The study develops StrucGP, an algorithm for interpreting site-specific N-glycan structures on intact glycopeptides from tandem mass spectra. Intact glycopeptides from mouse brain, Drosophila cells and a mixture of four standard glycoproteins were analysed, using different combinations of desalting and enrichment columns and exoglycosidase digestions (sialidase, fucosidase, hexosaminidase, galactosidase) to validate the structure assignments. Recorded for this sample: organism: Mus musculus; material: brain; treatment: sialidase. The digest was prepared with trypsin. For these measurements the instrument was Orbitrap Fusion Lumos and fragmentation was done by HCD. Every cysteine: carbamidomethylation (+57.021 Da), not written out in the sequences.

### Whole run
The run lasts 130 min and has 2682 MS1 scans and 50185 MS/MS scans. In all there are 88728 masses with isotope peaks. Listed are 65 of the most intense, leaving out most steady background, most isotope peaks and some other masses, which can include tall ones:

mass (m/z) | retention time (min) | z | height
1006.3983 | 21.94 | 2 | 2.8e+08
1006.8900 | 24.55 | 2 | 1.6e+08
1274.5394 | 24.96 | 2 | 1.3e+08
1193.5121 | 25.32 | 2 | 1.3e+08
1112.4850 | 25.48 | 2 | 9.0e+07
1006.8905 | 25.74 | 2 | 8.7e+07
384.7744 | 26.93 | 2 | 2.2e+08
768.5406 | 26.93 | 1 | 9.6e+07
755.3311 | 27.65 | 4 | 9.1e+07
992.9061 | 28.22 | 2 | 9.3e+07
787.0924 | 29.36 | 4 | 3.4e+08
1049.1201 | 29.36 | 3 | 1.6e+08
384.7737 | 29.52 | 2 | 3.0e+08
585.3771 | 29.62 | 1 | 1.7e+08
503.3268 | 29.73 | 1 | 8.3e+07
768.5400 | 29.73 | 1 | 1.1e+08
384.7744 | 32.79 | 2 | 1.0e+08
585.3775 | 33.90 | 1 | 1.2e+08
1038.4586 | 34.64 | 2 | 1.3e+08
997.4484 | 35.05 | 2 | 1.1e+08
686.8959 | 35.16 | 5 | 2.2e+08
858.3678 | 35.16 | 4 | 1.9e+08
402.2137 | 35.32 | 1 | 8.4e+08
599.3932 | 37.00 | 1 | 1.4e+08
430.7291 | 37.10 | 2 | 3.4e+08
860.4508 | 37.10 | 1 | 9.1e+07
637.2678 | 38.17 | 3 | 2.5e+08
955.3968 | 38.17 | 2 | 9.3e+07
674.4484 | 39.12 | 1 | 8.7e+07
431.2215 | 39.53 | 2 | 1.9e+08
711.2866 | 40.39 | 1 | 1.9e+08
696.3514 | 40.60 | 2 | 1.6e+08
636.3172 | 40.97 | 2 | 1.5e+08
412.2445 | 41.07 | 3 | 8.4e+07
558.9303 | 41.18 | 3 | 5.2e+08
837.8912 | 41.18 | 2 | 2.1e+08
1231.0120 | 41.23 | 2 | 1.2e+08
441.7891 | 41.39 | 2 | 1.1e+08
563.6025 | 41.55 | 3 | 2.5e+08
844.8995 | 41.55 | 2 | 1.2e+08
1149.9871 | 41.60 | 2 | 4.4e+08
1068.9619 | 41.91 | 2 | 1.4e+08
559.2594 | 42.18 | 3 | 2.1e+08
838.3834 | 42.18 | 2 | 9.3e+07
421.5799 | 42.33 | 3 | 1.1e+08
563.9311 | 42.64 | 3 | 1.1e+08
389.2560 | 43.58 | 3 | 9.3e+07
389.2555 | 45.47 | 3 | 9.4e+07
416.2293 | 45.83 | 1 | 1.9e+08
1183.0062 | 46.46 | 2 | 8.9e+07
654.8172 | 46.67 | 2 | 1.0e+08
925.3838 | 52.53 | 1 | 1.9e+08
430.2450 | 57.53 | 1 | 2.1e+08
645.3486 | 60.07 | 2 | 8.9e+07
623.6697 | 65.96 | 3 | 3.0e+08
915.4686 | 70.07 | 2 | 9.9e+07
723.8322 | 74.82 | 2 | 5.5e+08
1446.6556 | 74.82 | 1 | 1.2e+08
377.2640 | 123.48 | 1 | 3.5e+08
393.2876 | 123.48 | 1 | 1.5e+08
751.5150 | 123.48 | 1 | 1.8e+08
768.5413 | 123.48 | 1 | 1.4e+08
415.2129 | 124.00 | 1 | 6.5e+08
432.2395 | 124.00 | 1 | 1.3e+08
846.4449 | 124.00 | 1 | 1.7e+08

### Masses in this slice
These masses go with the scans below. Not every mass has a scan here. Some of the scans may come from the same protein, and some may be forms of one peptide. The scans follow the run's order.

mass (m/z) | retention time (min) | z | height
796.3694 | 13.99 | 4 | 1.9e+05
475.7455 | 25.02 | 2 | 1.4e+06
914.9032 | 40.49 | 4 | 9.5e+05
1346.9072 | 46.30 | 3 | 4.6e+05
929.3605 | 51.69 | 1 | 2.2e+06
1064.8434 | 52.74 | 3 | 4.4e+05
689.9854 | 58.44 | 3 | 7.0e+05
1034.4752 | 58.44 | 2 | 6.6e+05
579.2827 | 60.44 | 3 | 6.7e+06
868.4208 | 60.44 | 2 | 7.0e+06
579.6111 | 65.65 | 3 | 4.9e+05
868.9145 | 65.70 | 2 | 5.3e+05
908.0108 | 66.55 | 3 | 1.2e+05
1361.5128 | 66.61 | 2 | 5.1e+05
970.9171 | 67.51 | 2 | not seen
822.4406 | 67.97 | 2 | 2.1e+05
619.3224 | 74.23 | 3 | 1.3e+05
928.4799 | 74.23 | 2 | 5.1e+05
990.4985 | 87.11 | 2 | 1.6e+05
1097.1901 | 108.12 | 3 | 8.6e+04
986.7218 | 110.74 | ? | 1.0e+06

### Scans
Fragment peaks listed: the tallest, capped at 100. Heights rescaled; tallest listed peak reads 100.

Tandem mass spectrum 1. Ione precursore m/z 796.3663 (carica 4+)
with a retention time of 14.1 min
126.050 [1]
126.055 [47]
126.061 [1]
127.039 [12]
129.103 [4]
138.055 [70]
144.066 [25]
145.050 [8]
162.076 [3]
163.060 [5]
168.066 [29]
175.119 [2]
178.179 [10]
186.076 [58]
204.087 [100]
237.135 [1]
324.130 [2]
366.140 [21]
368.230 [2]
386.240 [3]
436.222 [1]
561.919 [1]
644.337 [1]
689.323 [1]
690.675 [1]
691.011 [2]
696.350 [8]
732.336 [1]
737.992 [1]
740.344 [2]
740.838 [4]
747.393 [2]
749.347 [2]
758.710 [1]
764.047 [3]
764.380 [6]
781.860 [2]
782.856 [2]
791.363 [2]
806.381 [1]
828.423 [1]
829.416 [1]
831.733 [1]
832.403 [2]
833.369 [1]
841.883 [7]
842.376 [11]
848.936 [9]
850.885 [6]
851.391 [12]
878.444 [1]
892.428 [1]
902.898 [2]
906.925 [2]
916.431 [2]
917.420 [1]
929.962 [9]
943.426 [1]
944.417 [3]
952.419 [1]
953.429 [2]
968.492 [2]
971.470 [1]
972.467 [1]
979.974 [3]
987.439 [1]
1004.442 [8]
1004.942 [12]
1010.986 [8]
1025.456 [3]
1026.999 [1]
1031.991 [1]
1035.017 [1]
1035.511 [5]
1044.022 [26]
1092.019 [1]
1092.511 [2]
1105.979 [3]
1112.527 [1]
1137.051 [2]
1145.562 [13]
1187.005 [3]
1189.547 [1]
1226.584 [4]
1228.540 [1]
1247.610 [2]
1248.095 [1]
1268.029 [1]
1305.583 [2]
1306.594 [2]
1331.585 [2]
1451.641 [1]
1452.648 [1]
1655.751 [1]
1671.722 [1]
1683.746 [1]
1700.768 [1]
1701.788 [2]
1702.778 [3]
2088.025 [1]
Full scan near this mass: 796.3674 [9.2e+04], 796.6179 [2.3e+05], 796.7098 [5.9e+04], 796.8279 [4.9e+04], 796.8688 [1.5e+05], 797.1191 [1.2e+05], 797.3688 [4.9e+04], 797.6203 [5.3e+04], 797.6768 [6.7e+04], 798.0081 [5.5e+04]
Identified fragments: y4 at 436.222, y8 at 987.439, y10 +TT at 1189.547, y12++ +ST at 689.323, y15 +PQV at 1701.788, y15++ at 851.391, y17++ +KE at 979.974, b2++ +KK at 129.103, b3 +E at 386.240, y7-NH3 at 833.369, y16-H2O++ at 906.925, y17-NH3++ at 971.470, b3-H2O at 368.230, HexNAc fragment oxonium at 138.055, HexNAc fragment oxonium at 144.066, HexNAc-2H2O oxonium at 168.066, HexNAc-H2O oxonium at 186.076, HexNAc oxonium at 204.087, HexHexNAc oxonium at 366.140, Y0+++ at 696.350, Y1+++ at 764.047, Y0++ at 1044.022, Y1++ at 1145.562, Y1+++ M+1 at 764.380, y15 M+1 at 1702.778
Rank 1: KKEPQVSTTTHYNHMGTK + O-linked sugar of composition HexNAc3Hex3 (+1095.397 Da) (site open)
Confidence: probable
Also possible: n/a
From: Receptor-type tyrosine-protein phosphatase zeta (Ptprz1, B9EKR1)

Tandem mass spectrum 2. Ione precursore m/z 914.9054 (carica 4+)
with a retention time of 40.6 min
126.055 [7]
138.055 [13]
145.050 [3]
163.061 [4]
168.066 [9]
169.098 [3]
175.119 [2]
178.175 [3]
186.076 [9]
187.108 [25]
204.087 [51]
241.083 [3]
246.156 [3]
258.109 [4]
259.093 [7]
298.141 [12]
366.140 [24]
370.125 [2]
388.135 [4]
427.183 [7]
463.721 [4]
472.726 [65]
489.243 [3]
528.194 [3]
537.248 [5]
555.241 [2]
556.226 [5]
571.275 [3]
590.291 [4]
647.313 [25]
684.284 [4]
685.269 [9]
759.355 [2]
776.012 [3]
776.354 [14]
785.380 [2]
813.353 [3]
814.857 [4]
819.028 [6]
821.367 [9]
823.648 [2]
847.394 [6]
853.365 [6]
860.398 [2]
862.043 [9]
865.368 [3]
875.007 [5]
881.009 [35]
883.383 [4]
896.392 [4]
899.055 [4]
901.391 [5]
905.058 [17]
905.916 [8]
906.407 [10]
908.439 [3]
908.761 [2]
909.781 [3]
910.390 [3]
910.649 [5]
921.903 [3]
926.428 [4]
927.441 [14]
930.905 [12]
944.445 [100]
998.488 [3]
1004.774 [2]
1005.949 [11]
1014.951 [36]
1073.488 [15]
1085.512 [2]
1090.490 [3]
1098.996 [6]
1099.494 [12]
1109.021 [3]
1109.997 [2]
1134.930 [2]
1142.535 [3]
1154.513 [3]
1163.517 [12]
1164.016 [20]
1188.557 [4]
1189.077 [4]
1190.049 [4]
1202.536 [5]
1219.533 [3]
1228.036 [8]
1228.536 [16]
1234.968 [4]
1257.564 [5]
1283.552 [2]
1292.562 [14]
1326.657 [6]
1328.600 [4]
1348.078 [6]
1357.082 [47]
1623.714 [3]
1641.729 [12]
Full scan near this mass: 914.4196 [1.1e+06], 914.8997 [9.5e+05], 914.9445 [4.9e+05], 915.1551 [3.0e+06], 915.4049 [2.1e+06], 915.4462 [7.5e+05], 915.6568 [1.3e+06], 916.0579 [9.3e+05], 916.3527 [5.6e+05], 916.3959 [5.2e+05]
Identified fragments: y1 +R at 175.119, y2 +A at 246.156, y4 +DQ at 489.243, y5 +T at 590.291, y6 +G at 647.313, y7 +E at 776.354, y8 +A at 847.394, y9 +P at 944.445, y9++ at 472.726, y10 +E at 1073.488, y10++ at 537.248, y11 +Q(deam) at 1202.536, y15++ at 814.857, b2 +EQ at 258.109, b16++ at 930.905, b18++ +PA at 1014.951, b20++ +PA at 1098.996, b21++ +E at 1163.517, b21+++ at 776.012, b22++ +E at 1228.036, b22+++ at 819.028, b23++ +Q(deam) at 1292.562, b23+++ at 862.043, b24++ +E at 1357.082, b24+++ at 905.058, y9-H2O at 926.428, y9-H2O++ at 463.721, b2-NH3 at 241.083, b3-NH3 at 370.125, b16-H2O++ at 921.903, b18-H2O++ at 1005.949, b20-NH3++ at 1090.490, b21-H2O++ at 1154.513, b22-NH3++ at 1219.533, b23-H2O++ at 1283.552, b24-H2O++ at 1348.078, p-NH3++++ at 910.649, int PA at 169.098, int EE at 259.093, int EPA at 298.141, int EEE at 388.135, int PAEE at 427.183, int PAEEQ(deam) at 556.226, int PAEEQ(deam)E at 685.269, b20++ M+1 at 1099.494, b21++ M+1 at 1164.016, b22++ M+1 at 1228.536
Rank 1: EQEAEKVDEEEGEKTEPAPAEEQ(deam)EPAEGTDQAR
Confidence: confident
Also possible: n/a
From: A-kinase anchor protein 12 (Akap12, Q9WTQ5)

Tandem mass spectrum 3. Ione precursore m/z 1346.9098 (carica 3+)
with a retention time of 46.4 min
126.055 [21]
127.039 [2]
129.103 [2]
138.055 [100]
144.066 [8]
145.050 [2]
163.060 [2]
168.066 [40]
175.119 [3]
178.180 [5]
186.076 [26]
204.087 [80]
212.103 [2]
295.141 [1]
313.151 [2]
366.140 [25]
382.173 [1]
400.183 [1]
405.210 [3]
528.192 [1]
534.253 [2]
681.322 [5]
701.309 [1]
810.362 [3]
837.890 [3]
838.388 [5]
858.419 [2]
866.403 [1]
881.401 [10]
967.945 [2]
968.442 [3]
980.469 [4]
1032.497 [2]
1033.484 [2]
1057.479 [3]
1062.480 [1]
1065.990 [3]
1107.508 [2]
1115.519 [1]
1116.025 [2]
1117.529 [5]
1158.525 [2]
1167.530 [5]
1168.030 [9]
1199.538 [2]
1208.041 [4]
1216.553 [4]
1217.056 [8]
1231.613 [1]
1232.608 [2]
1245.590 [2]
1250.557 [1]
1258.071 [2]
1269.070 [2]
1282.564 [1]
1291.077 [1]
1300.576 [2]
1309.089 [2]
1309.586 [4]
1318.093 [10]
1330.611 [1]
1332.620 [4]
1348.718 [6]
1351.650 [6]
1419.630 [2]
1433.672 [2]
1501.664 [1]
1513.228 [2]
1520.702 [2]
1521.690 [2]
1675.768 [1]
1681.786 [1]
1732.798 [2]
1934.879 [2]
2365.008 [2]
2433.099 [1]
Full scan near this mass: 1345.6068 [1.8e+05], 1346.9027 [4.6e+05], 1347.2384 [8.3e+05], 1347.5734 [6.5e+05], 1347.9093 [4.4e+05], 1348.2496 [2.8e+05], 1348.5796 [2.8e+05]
Identified fragments: y1 +R at 175.119, y3 +TE at 405.210, y4 +E at 534.253, y5 +F at 681.322, y6 +E at 810.362, y7 +A at 881.401, y8 +V at 980.469, y9 +H at 1117.529, y10 +Q at 1245.590, y11 +S at 1332.620, y12 +T at 1433.672, y13 +S at 1520.702, y15++ +PN at 866.403, y19++ at 1065.990, y20++ +V at 1115.519, b7 at 701.309, y19-NH3++ at 1057.479, HexNAc fragment oxonium at 138.055, HexNAc fragment oxonium at 144.066, HexNAc-2H2O oxonium at 168.066, HexNAc-H2O oxonium at 186.076, HexNAc oxonium at 204.087, HexHexNAc oxonium at 366.140, Hex2HexNAc oxonium at 528.192, Y0++ at 1216.553, Y1++ at 1318.093, Y2++ at 1419.630, int PN at 212.103, int PNT-H2O at 295.141, int PNT at 313.151, int PNTS at 400.183, y20++ M+1 at 1116.025, Y0++ M+1 at 1217.056
Rank 1: SDVPNTSPNSTSQHVAEFETER, glycosylated (about 1607 Da of glycan, composition uncertain)
Confidence: probable
Also possible: n/a
From: Receptor-type tyrosine-protein phosphatase zeta (Ptprz1, B9EKR1)

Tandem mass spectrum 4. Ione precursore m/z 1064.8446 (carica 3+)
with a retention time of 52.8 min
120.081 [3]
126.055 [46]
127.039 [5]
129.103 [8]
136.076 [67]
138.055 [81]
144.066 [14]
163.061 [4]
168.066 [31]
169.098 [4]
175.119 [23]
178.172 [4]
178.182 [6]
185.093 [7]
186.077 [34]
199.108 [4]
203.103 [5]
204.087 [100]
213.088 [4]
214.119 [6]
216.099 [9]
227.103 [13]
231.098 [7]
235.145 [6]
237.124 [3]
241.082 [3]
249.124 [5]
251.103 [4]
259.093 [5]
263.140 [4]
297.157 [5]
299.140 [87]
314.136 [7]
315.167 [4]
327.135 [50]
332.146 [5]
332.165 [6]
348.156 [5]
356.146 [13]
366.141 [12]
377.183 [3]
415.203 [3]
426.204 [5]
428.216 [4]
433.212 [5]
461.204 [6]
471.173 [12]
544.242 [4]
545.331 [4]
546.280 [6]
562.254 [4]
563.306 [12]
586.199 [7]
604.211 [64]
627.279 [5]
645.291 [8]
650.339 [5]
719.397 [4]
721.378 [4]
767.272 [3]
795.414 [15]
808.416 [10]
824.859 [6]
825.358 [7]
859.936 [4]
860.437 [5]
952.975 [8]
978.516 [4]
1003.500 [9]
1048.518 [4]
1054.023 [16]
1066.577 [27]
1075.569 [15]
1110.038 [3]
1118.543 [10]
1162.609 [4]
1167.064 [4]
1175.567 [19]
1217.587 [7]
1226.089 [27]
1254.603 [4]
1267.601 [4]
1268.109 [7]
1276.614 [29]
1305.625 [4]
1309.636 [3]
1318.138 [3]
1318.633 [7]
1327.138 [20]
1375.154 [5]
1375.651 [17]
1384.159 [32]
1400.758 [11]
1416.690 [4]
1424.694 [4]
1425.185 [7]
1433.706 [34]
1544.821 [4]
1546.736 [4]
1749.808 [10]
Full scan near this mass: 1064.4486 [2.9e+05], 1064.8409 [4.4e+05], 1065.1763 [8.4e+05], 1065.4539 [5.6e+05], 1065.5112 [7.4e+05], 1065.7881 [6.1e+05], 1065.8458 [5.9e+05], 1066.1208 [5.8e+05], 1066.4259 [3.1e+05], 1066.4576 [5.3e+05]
Identified fragments: y1 +R at 175.119, y5 at 563.306, y6 +S at 650.339, y7 +A at 721.378, y8 +S at 808.416, y10 +GI at 978.516, y11 +P at 1075.569, y12 +S at 1162.609, y15 +PSS at 1433.706, y16++ +R at 795.414, y17++ +E at 859.936, y18++ +W at 952.975, y19++ +T at 1003.500, y20++ +T at 1054.023, y21++ +E at 1118.543, y22++ +N at 1175.567, y23++ +T at 1226.089, y24++ +T at 1276.614, y25++ +T at 1327.138, y26++ +N at 1384.159, b2 +YY at 327.135, b3 +V at 426.204, y5-NH3 at 546.280, y15-NH3 at 1416.690, y21-NH3++ at 1110.038, y22-NH3++ at 1167.064, y23-NH3++ at 1217.587, y24-H2O++ at 1267.601, y24-NH3++ at 1268.109, y25-H2O++ at 1318.138, y26-H2O++ at 1375.154, y26-NH3++ at 1375.651, y27-H2O++ at 1424.694, y27-NH3++ at 1425.185, a2 at 299.140, int PS at 185.093, int TT at 203.103, int ET-H2O at 213.088, int VN at 214.119, int NT at 216.099, int ET at 231.098, int YV-CO at 235.145, int YV at 263.140, int VNT-H2O at 297.157, int ETT-H2O at 314.136, int VNT at 315.167, int ETT at 332.146, int YVN at 377.183, imm Y at 136.076, y17++ M+1 at 860.437, y25-H2O++ M+1 at 1318.633
Rank 1: YYVNTTTNETTWERPSSSPGISASPGPHR
Confidence: confident
Also possible: n/a
From: Growth arrest-specific protein 7 (Gas7, F6QB26)

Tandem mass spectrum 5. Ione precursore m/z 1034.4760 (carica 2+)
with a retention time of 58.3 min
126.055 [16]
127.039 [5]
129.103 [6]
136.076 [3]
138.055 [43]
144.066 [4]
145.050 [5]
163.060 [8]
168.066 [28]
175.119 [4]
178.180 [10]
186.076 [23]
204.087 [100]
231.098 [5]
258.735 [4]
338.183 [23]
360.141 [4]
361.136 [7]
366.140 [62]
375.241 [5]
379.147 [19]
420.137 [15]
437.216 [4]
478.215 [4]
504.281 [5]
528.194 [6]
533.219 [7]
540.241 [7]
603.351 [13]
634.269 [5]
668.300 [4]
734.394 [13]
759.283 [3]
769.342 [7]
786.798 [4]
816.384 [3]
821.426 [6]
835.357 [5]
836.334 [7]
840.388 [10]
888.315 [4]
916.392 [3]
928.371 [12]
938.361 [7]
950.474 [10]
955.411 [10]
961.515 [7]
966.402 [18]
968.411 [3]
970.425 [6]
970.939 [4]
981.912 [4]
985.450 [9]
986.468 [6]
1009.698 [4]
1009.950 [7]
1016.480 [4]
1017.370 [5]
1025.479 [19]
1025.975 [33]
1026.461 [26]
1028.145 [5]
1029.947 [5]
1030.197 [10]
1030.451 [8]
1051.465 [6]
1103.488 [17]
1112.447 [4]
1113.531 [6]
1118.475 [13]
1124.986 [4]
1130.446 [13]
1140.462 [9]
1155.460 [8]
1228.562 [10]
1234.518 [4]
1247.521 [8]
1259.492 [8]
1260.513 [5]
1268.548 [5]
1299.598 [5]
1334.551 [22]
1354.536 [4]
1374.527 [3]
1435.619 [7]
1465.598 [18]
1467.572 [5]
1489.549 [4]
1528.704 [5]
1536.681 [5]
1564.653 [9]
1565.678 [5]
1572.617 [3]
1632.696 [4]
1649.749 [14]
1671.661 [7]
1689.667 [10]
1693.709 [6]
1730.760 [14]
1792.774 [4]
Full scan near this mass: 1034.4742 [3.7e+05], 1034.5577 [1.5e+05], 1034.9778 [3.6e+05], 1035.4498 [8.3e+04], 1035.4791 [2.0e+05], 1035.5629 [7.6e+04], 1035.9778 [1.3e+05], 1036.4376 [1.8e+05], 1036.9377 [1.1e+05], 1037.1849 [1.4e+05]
Identified fragments: y1 +R at 175.119, y2 +Y at 338.183, y4 +SD at 540.241, y5 +Q at 668.300, y6 +T at 769.342, y7 +A at 840.388, y8 +N(deam) at 955.411, y8++ at 478.215, y9 +Y at 1118.475, y10 +E at 1247.521, y11 +S at 1334.551, y12 +M at 1465.598, y13 +V at 1564.653, y14 +E at 1693.709, y15 +V at 1792.774, y16++ +F at 970.425, b3 +KFV at 375.241, b4 +E at 504.281, b5 +V at 603.351, b6 +M at 734.394, b7 +S at 821.426, b8 +E at 950.474, b9 +Y at 1113.531, b10 +N(deam) at 1228.562, b11 +A at 1299.598, b13 +TQ at 1528.704, b15 +SD at 1730.760, imm Y at 136.076
Rank 1: KFVEVMSEYN(deam)ATQSDYR
Confidence: confident
Also possible: n/a
From: Syntaxin-1A (Stx1a, O35526)

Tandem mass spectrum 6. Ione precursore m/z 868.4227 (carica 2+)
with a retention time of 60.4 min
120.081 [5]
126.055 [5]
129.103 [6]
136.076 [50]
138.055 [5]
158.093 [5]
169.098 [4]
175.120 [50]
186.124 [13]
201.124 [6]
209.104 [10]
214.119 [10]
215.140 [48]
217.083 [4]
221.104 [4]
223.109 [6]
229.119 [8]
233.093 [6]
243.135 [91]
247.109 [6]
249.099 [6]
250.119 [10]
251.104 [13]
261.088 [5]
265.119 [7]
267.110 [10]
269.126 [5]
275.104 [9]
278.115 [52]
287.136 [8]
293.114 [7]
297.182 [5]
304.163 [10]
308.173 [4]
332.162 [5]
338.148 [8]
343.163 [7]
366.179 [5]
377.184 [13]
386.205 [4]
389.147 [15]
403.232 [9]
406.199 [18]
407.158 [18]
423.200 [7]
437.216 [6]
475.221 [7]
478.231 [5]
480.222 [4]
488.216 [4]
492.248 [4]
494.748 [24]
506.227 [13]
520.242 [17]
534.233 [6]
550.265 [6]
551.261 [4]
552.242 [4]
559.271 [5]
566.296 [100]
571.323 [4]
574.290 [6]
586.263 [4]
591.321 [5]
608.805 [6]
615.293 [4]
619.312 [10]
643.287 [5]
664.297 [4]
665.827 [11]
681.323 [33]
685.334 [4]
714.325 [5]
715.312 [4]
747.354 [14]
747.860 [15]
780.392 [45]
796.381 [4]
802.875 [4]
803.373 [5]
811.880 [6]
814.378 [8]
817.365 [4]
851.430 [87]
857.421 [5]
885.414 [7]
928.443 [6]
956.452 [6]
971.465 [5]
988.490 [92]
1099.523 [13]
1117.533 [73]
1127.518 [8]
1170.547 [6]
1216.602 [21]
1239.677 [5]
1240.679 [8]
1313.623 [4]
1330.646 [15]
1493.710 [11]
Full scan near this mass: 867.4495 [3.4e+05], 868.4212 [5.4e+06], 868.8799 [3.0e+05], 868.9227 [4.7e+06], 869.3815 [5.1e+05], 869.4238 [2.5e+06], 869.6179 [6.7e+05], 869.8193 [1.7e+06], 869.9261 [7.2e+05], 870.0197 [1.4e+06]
Identified fragments: y1 +R at 175.120, y2 +E at 304.163, y3 +V at 403.232, y4 +Y at 566.296, y5 +D at 681.323, y6 +V at 780.392, y7 +A at 851.430, y8 +H at 988.490, y8++ at 494.748, y9 +E at 1117.533, y9++ at 559.271, y10 +V at 1216.602, y10++ at 608.805, y11 +N at 1330.646, y11++ at 665.827, y12 +Y at 1493.710, y12++ at 747.354, y13++ +E at 811.880, b2 +IE at 243.135, b3 +Y at 406.199, b4 +N at 520.242, b5 +V at 619.312, b7 +EH at 885.414, b8 +A at 956.452, b10 +VD at 1170.547, y1-NH3 at 158.093, y2-NH3 at 287.136, y3-NH3 at 386.205, y5-NH3 at 664.297, y8-NH3 at 971.465, y9-H2O at 1099.523, y9-H2O++ at 550.265, y11-NH3 at 1313.623, y13-H2O++ at 802.875, y13-NH3++ at 803.373, a2 at 215.140, a4 at 492.248, a7 at 857.421, int NV-CO at 186.124, int VE-CO at 201.124, int HA at 209.104, int NV at 214.119, int VE at 229.119, int EH-H2O at 249.099, int YN-CO at 250.119, int EY-CO at 265.119, int EH at 267.110, int EY-H2O at 275.104, int YN at 278.115, int EY at 293.114, int HAV at 308.173, int EHA at 338.148, int NVE at 343.163, int VEH at 366.179, int YNV at 377.184, int EYN-H2O at 389.147, int EYN at 407.158, int HAVD at 423.200, int VEHA at 437.216, int NVEH at 480.222, int EYNV at 506.227, imm Y at 136.076, y12++ M+1 at 747.860
Rank 1: IEYNVEHAVDYVER
Confidence: confident
Also possible: n/a
From: Syntaxin-1A (Stx1a, O35526)

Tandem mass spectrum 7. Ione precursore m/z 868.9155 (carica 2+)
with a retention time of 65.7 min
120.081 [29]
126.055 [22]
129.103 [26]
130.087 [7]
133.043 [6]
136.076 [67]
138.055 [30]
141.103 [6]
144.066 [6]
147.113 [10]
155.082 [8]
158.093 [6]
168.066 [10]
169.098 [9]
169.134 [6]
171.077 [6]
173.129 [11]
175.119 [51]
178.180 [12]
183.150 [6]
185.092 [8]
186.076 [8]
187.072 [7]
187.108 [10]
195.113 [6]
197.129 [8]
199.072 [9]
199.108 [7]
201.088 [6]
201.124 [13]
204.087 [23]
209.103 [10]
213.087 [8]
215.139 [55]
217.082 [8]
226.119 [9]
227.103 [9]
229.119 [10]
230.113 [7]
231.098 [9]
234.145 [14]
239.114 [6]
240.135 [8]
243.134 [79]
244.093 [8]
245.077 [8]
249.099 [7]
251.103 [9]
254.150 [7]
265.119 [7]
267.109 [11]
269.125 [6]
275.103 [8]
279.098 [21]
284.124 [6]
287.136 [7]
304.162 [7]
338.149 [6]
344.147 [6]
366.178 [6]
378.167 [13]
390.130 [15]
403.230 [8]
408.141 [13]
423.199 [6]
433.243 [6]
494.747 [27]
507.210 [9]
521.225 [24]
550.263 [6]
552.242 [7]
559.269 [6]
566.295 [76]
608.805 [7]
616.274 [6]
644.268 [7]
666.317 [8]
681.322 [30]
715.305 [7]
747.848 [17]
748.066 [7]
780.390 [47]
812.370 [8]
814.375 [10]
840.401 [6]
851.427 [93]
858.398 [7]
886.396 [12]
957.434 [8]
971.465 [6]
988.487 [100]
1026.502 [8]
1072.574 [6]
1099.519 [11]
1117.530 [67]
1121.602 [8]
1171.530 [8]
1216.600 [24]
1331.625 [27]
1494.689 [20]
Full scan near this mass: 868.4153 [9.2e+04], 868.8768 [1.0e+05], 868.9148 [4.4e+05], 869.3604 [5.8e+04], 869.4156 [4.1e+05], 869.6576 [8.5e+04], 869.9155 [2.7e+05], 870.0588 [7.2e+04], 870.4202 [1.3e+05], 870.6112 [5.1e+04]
Against scan 6, this peptide measures about 0.99 Da heavier. Recurring here: that scan's y6, y7, y8, y8++, y9, y9++, y10 and y10++. Shifted by that mass: scan 6's b4 to 521.225, b7 to 886.396, b8 to 957.434, b10 to 1171.530, y11 to 1331.625.
Identified fragments: y1 +R at 175.119, y2 +E at 304.162, y3 +V at 403.230, y4 +Y at 566.295, y5 +D at 681.322, y6 +V at 780.390, y7 +A at 851.427, y8 +H at 988.487, y8++ at 494.747, y9 +E at 1117.530, y9++ at 559.269, y10 +V at 1216.600, y10++ at 608.805, y11 +N(deam) at 1331.625, y11++ at 666.317, y12 +Y at 1494.689, y12++ at 747.848, y13++ +E at 812.370, b2 +IE at 243.134, b4 +YN(deam) at 521.225, b7 +VEH at 886.396, b8 +A at 957.434, b10 +VD at 1171.530, y1-NH3 at 158.093, y2-NH3 at 287.136, y8-NH3 at 971.465, y9-H2O at 1099.519, y9-H2O++ at 550.263, a2 at 215.139, a7 at 858.398, int VE-CO at 201.124, int HA at 209.103, int VE at 229.119, int EH-CO at 239.114, int EH-H2O at 249.099, int YN(deam)-CO at 251.103, int EH at 267.109, int YN(deam) at 279.098, int EHA at 338.149, int N(deam)VE at 344.147, int VEH at 366.178, int YN(deam)V at 378.167, int EYN(deam)-H2O at 390.130, int EYN(deam) at 408.141, int HAVD at 423.199, int EYN(deam)V at 507.210, imm Y at 136.076
Rank 1: IEYN(deam)VEHAVDYVER
Confidence: confident
Also possible: n/a
From: Syntaxin-1A (Stx1a, O35526)

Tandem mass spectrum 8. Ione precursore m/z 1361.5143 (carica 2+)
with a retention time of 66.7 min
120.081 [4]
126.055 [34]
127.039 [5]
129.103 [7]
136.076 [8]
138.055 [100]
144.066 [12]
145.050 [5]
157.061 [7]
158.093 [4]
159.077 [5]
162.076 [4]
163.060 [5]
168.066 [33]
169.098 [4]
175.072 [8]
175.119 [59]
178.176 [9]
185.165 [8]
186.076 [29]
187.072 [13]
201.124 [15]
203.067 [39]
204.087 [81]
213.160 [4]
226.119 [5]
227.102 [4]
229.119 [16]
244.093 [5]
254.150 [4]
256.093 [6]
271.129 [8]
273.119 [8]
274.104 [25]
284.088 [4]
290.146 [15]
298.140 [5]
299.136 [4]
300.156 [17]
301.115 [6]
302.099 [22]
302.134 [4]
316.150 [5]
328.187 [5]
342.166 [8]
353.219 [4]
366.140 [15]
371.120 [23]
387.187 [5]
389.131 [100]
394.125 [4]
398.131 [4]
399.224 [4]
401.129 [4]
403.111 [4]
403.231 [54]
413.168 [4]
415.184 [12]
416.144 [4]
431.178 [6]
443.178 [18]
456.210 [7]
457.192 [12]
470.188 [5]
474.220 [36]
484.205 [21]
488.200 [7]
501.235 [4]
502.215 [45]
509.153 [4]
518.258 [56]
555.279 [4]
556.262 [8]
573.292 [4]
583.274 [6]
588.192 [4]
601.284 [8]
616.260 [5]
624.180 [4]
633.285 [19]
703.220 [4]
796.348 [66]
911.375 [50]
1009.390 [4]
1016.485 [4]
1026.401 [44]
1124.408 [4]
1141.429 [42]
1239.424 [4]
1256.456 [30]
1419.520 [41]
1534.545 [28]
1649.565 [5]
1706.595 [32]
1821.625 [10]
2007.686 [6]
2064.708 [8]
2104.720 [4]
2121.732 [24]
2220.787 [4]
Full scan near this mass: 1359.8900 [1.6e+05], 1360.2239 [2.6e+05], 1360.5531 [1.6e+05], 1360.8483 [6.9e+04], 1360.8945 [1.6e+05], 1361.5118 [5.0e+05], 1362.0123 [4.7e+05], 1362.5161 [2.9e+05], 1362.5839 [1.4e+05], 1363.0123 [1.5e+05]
Identified fragments: y1 +R at 175.119, y2 +D at 290.146, y3 +I at 403.231, y4 +D at 518.258, y5 +D at 633.285, y6 +Y at 796.348, y7 +D at 911.375, y8 +D at 1026.401, y9 +D at 1141.429, y10 +D at 1256.456, y11 +Y at 1419.520, y12 +D at 1534.545, y13 +D at 1649.565, y14 +G at 1706.595, y15 +D at 1821.625, y17 +GE at 2007.686, y18 +G at 2064.708, y19 +G at 2121.732, y20 +V at 2220.787, b2 +SD at 203.067, b3 +A at 274.104, b4 +D at 389.131, b5 +L at 502.215, b6 +V at 601.284, y1-NH3 at 158.093, y2-NH3 at 273.119, y4-NH3 at 501.235, y5-NH3 at 616.260, y9-NH3 at 1124.408, y10-NH3 at 1239.424, y19-NH3 at 2104.720, b3-H2O at 256.093, b4-H2O at 371.120, b5-H2O at 484.205, b6-H2O at 583.274, a2 at 175.072, a5 at 474.220, a6 at 573.292, int DA-CO at 159.077, int LV-CO at 185.165, int DA at 187.072, int DL-CO at 201.124, int LV at 213.160, int DL at 229.119, int GGE at 244.093, int ADL at 300.156, int GGGE at 301.115, int DAD at 302.099, int DLV at 328.187, int DDY at 394.125, int ADLV at 399.224, int DGDD at 403.111, int DADL at 415.184, int DDYD at 509.153, imm Y at 136.076
Rank 1: SDADLVGGGEDGDDYDDDDYDDIDR
Confidence: confident
Also possible: n/a
From: Receptor-type tyrosine-protein phosphatase zeta (Ptprz1, B9EKR1)

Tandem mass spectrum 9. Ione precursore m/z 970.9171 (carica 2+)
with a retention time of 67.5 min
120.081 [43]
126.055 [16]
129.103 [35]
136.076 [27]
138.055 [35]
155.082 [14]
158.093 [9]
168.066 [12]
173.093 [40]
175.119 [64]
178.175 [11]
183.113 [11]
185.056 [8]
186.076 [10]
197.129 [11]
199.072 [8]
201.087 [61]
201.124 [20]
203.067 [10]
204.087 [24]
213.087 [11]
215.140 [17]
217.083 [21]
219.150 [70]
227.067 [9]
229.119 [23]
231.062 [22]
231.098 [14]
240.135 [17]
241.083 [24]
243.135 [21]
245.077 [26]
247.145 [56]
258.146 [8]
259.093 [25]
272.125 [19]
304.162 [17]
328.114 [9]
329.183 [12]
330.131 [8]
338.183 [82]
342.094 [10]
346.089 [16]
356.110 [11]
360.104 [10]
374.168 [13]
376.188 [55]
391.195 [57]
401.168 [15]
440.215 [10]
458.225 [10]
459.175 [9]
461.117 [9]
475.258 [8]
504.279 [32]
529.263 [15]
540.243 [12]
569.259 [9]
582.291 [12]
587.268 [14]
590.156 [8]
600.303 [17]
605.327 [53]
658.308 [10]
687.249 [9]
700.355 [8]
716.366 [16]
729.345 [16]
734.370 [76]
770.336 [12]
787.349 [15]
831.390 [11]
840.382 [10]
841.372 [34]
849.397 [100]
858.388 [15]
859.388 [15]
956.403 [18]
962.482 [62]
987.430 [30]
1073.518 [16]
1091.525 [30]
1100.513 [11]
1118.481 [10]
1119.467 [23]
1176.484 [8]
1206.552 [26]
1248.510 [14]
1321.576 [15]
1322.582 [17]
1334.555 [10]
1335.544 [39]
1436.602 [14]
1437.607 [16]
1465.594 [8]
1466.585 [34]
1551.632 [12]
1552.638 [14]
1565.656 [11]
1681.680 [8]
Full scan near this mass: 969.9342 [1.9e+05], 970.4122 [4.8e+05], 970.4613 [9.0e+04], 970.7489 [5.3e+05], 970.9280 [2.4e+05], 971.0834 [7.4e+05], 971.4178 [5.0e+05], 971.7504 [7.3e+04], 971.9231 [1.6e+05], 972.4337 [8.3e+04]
Against scan 5, this peptide measures about 127.12 Da lighter. Recurring here: scan 5's y1, y2 and y4.
Identified fragments: y1 +R at 175.119, y2 +Y at 338.183, y4 +SD at 540.243, y6 +TQ(deam) at 770.336, y7 +A at 841.372, y8 +N(deam) at 956.403, y9 +Y at 1119.467, y10 +E at 1248.510, y11 +S at 1335.544, y12 +M at 1466.585, y13 +V at 1565.656, b2 +FV at 247.145, b3 +E at 376.188, b4 +V at 475.258, y1-NH3 at 158.093, a2 at 219.150, imm F at 120.081, imm Y at 136.076
Rank 1: FVEVMSEYN(deam)ATQ(deam)SDYR
Confidence: confident
Also possible: n/a
From: Syntaxin-1A (Stx1a, O35526)

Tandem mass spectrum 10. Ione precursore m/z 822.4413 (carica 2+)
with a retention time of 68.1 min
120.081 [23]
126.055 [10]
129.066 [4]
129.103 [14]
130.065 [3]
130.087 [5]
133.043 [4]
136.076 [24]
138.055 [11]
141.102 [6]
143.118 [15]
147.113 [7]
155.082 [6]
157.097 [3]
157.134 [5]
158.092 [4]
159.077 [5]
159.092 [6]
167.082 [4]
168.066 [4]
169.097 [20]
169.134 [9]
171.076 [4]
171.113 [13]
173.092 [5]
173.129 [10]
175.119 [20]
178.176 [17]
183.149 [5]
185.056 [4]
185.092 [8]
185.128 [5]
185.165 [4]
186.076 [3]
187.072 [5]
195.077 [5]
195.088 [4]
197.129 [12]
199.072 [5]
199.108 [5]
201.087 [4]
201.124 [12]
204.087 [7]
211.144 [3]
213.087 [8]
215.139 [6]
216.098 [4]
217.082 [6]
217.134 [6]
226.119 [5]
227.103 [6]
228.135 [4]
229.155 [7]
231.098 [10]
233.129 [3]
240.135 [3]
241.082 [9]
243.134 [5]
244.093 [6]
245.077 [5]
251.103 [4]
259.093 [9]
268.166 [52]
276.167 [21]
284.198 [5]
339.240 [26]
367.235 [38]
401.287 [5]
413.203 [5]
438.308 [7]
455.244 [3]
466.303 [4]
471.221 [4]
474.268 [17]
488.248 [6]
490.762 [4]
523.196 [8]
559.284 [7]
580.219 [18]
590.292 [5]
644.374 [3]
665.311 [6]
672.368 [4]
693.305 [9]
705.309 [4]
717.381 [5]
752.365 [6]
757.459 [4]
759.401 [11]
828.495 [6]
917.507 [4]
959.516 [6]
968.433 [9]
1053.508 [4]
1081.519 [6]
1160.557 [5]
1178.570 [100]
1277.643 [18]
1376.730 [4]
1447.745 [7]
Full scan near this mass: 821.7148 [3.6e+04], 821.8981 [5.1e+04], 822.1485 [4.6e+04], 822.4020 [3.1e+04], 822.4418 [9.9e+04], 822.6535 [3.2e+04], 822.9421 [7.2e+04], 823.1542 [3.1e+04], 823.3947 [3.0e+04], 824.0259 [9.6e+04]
Identified fragments: y1 +R at 175.119, y4 +AVE at 474.268, y6 +YD at 752.365, y8 +SE at 968.433, y9 +L at 1081.519, y10 +P at 1178.570, y11 +V at 1277.643, y13 +AV at 1447.745, b2 +VP at 197.129, b3 +A at 268.166, b4 +V at 367.235, b5 +V at 466.303, y1-NH3 at 158.092, y10-H2O at 1160.557, a2 at 169.134, a4 at 339.240, a5 at 438.308, int PLSEYD at 705.309, imm Y at 136.076
Rank 1: VPAVVPLSEYDAVER
Confidence: confident
Also possible: n/a
From: A-kinase anchor protein 12 (Akap12, Q9WTQ5)

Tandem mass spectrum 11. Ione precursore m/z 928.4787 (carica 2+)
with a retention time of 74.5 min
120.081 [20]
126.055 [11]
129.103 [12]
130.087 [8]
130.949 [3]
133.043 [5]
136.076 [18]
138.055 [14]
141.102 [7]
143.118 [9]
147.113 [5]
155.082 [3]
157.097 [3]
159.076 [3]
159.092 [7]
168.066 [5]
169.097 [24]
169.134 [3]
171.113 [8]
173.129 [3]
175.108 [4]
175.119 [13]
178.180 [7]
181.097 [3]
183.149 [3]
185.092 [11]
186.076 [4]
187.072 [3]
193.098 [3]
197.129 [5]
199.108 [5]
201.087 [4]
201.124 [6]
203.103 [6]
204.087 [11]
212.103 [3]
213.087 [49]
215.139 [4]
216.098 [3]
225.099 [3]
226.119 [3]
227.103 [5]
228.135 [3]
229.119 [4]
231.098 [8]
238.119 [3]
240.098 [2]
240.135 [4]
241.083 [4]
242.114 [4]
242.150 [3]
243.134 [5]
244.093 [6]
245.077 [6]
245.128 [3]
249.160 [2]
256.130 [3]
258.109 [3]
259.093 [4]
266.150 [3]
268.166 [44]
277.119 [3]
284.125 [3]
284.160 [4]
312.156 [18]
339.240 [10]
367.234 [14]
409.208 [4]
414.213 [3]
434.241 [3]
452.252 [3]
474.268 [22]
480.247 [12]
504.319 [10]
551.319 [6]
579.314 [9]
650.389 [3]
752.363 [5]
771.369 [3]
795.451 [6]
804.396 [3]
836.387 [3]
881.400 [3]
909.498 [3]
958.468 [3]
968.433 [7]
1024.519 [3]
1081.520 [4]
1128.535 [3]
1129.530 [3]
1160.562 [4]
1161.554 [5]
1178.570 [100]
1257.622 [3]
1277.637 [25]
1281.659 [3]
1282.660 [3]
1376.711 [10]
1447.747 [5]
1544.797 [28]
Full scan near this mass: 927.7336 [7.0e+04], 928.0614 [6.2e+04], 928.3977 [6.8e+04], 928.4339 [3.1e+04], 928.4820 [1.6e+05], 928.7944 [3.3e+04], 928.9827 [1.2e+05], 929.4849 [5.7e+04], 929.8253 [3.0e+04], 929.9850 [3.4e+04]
Against scan 10, this peptide measures about 212.07 Da heavier. The peaks in common include scan 10's y1, y4, y6, y8, y9, y10, y11 and y13. Shifted by that mass: scan 10's b2 to 409.208 (b4 here), b3 to 480.247 (b5 here), b4 to 579.314 (b6 here).
Identified fragments: y1 +R at 175.119, y4 +AVE at 474.268, y6 +YD at 752.363, y7 +E at 881.400, y8 +S at 968.433, y9 +L at 1081.520, y10 +P at 1178.570, y11 +V at 1277.637, y12 +V at 1376.711, y13 +A at 1447.747, y14 +P at 1544.797, b2 +PD at 213.087, b3 +V at 312.156, b4 +P at 409.208, b5 +A at 480.247, b6 +V at 579.314, y10-H2O at 1160.562, a2 at 185.092, a3 at 284.160, a5 at 452.252, a6 at 551.319, int PA-CO at 141.102, int AV-CO at 143.118, int DA-CO at 159.076, int PA at 169.097, int VP-CO at 169.134, int AV at 171.113, int LS-CO at 173.129, int DA at 187.072, int VP at 197.129, int LS at 201.124, int VE at 229.119, int VPA at 268.166, int VPAV at 367.234, imm Y at 136.076
Rank 1: PDVPAVVPLSEYDAVER
Confidence: confident
Also possible: n/a
From: A-kinase anchor protein 12 (Akap12, Q9WTQ5)

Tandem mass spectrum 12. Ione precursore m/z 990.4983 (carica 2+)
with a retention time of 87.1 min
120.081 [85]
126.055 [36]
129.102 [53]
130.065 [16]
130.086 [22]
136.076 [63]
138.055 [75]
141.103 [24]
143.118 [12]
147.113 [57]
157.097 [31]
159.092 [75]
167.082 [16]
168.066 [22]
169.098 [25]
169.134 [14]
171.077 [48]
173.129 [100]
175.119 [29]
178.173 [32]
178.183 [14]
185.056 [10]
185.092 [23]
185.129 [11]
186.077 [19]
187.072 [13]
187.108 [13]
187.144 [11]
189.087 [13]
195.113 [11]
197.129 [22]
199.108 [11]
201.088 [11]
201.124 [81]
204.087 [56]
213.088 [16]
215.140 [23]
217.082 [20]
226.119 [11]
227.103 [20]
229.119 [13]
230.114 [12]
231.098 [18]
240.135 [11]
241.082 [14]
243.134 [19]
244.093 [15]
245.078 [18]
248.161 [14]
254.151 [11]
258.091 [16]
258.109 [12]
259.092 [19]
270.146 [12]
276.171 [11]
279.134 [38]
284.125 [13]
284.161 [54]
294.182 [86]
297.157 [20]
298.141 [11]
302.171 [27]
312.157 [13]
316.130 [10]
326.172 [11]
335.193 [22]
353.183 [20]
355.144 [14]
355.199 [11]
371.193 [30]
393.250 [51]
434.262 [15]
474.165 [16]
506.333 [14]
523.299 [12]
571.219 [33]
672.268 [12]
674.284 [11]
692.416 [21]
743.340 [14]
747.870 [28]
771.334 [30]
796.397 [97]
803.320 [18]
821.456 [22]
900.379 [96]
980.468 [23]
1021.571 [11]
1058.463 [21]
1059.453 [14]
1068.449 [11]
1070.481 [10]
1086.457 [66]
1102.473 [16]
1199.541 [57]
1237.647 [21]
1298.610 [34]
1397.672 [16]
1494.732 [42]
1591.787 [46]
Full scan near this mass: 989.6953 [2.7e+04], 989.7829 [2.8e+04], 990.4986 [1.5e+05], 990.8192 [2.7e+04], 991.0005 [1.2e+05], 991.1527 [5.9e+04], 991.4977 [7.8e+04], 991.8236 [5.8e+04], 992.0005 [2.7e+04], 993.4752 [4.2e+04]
Identified fragments: y1 +K at 147.113, y2 +F at 294.182, y3 +V at 393.250, y4 +I at 506.333, y5 +W at 692.416, y6 +E at 821.456, y8 +TV at 1021.571, y10 +TD at 1237.647, y11 +C at 1397.672, y12 +P at 1494.732, y12++ at 747.870, y13 +P at 1591.787, y13++ at 796.397, b2 +SL at 201.124, b3 +T at 302.171, b7 at 743.340, y1-H2O at 129.102, y1-NH3 at 130.086, y2-H2O at 276.171, b3-H2O at 284.161, b4-H2O at 371.193, a2 at 173.129, int PPC at 355.144, int PCTD at 474.165, int PPCTD at 571.219, int PPCTDT at 672.268, int PCTDTV at 674.284, imm F at 120.081, imm W at 159.092
Rank 1: SLTSPPCTDTVEWIVFK
Confidence: confident
Also possible: n/a
From: Receptor-type tyrosine-protein phosphatase zeta (Ptprz1, B9EKR1)

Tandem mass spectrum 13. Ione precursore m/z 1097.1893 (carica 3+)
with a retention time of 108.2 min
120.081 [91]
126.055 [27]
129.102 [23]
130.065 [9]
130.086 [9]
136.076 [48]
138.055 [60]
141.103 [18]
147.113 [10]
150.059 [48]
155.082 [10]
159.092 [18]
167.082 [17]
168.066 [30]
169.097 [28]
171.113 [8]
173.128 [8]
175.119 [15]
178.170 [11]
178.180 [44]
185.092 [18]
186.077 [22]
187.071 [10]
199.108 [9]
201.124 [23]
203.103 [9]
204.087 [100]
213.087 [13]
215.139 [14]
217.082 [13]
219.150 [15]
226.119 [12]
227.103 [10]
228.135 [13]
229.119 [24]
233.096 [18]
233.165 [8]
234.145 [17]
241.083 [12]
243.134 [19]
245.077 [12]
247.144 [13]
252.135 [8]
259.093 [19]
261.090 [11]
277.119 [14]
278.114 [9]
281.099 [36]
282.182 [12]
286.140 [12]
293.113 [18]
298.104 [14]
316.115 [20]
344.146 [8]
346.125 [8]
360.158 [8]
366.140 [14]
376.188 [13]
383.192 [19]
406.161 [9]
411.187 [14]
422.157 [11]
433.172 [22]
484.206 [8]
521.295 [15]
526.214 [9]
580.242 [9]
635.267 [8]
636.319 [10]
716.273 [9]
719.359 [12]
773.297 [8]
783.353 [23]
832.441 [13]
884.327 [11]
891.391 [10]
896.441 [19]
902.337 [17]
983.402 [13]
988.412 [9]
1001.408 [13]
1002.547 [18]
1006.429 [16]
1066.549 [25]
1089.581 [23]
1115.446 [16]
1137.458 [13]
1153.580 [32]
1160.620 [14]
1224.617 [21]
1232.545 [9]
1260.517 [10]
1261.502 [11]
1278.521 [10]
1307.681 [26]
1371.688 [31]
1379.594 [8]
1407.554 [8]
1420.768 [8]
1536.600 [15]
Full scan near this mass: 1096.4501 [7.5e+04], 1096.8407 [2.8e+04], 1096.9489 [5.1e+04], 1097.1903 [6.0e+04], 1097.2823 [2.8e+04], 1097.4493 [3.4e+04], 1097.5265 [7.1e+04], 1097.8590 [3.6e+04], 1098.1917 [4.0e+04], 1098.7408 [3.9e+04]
Identified fragments: y1 +K at 147.113, y2 +S at 234.145, y5 +SSI at 521.295, y6 +D at 636.319, y7 +M(ox) at 783.353, y8 +I at 896.441, y10 +GI at 1066.549, y11 +S at 1153.580, y12 +A at 1224.617, y13 +F at 1371.688, b2 +TT at 203.103, b8 at 891.391, b9 +D at 1006.429, b10 +M at 1137.458, b12 +LE at 1379.594, y1-H2O at 129.102, y1-NH3 at 130.086, y7-CH4SO at 719.359, y8-CH4SO at 832.441, y10-CH4SO at 1002.547, y11-CH4SO at 1089.581, y12-CH4SO at 1160.620, y13-CH4SO at 1307.681, y14-CH4SO at 1420.768, b2-H2O at 185.092, b3-H2O at 286.140, b9-H2O at 988.412, b11-H2O at 1232.545, int PAI at 282.182, int SEE at 346.125, int DML at 360.158, imm F at 120.081
Rank 1: TTTSEELEDMLESGNPAIFASGIIM(ox)DSSISK
Confidence: confident
Also possible: n/a
From: Syntaxin-1A (Stx1a, O35526)

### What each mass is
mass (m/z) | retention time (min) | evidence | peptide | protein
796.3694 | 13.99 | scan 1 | KKEPQVSTTTHYNHMGTK with O-linked sugar of composition HexNAc3Hex3 (+1095.397 Da); the site is not settled | Ptprz1
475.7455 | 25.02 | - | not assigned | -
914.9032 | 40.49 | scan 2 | EQEAEKVDEEEGEKTEPAPAEEQ(deam)EPAEGTDQAR | Akap12
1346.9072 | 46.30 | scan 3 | SDVPNTSPNSTSQHVAEFETER plus an N-glycan near 1607 Da; its composition is open | Ptprz1
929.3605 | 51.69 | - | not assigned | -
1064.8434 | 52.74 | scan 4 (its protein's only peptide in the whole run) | YYVNTTTNETTWERPSSSPGISASPGPHR | Gas7 (rests on one peptide)
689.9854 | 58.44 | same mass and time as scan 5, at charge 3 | KFVEVMSEYN(deam)ATQSDYR | Stx1a
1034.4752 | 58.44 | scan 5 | KFVEVMSEYN(deam)ATQSDYR | Stx1a
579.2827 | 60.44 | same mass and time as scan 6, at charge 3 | IEYNVEHAVDYVER | Stx1a
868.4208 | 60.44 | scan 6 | IEYNVEHAVDYVER | Stx1a
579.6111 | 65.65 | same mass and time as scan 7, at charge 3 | IEYN(deam)VEHAVDYVER | Stx1a
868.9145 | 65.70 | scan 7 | IEYN(deam)VEHAVDYVER | Stx1a
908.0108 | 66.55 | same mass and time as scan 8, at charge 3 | SDADLVGGGEDGDDYDDDDYDDIDR | Ptprz1
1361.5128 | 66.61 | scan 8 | SDADLVGGGEDGDDYDDDDYDDIDR | Ptprz1
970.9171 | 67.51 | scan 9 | FVEVMSEYN(deam)ATQ(deam)SDYR | Stx1a
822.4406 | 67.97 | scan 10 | VPAVVPLSEYDAVER | Akap12
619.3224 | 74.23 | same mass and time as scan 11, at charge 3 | PDVPAVVPLSEYDAVER | Akap12
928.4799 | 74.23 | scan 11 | PDVPAVVPLSEYDAVER | Akap12
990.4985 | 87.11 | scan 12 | SLTSPPCTDTVEWIVFK | Ptprz1
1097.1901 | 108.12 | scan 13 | TTTSEELEDMLESGNPAIFASGIIM(ox)DSSISK | Stx1a
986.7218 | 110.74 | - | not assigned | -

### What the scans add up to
- Scans 1, 3, 8 and 12: 4 peptides of Receptor-type tyrosine-protein phosphatase zeta (Ptprz1, B9EKR1). These scans cover residues 234-250, 456-473, 493-514 and 1416-1440 of its 2312 residues.
- Scans 2, 10 and 11: 3 peptides of A-kinase anchor protein 12 (Akap12, Q9WTQ5). These scans cover residues 316-348 and 821-837 of its 1684 residues.
- Scans 5, 6, 7, 9 and 13: 4 peptides of Syntaxin-1A (Stx1a, O35526). These scans cover residues 126-142, 159-189 and 233-246 of its 288 residues.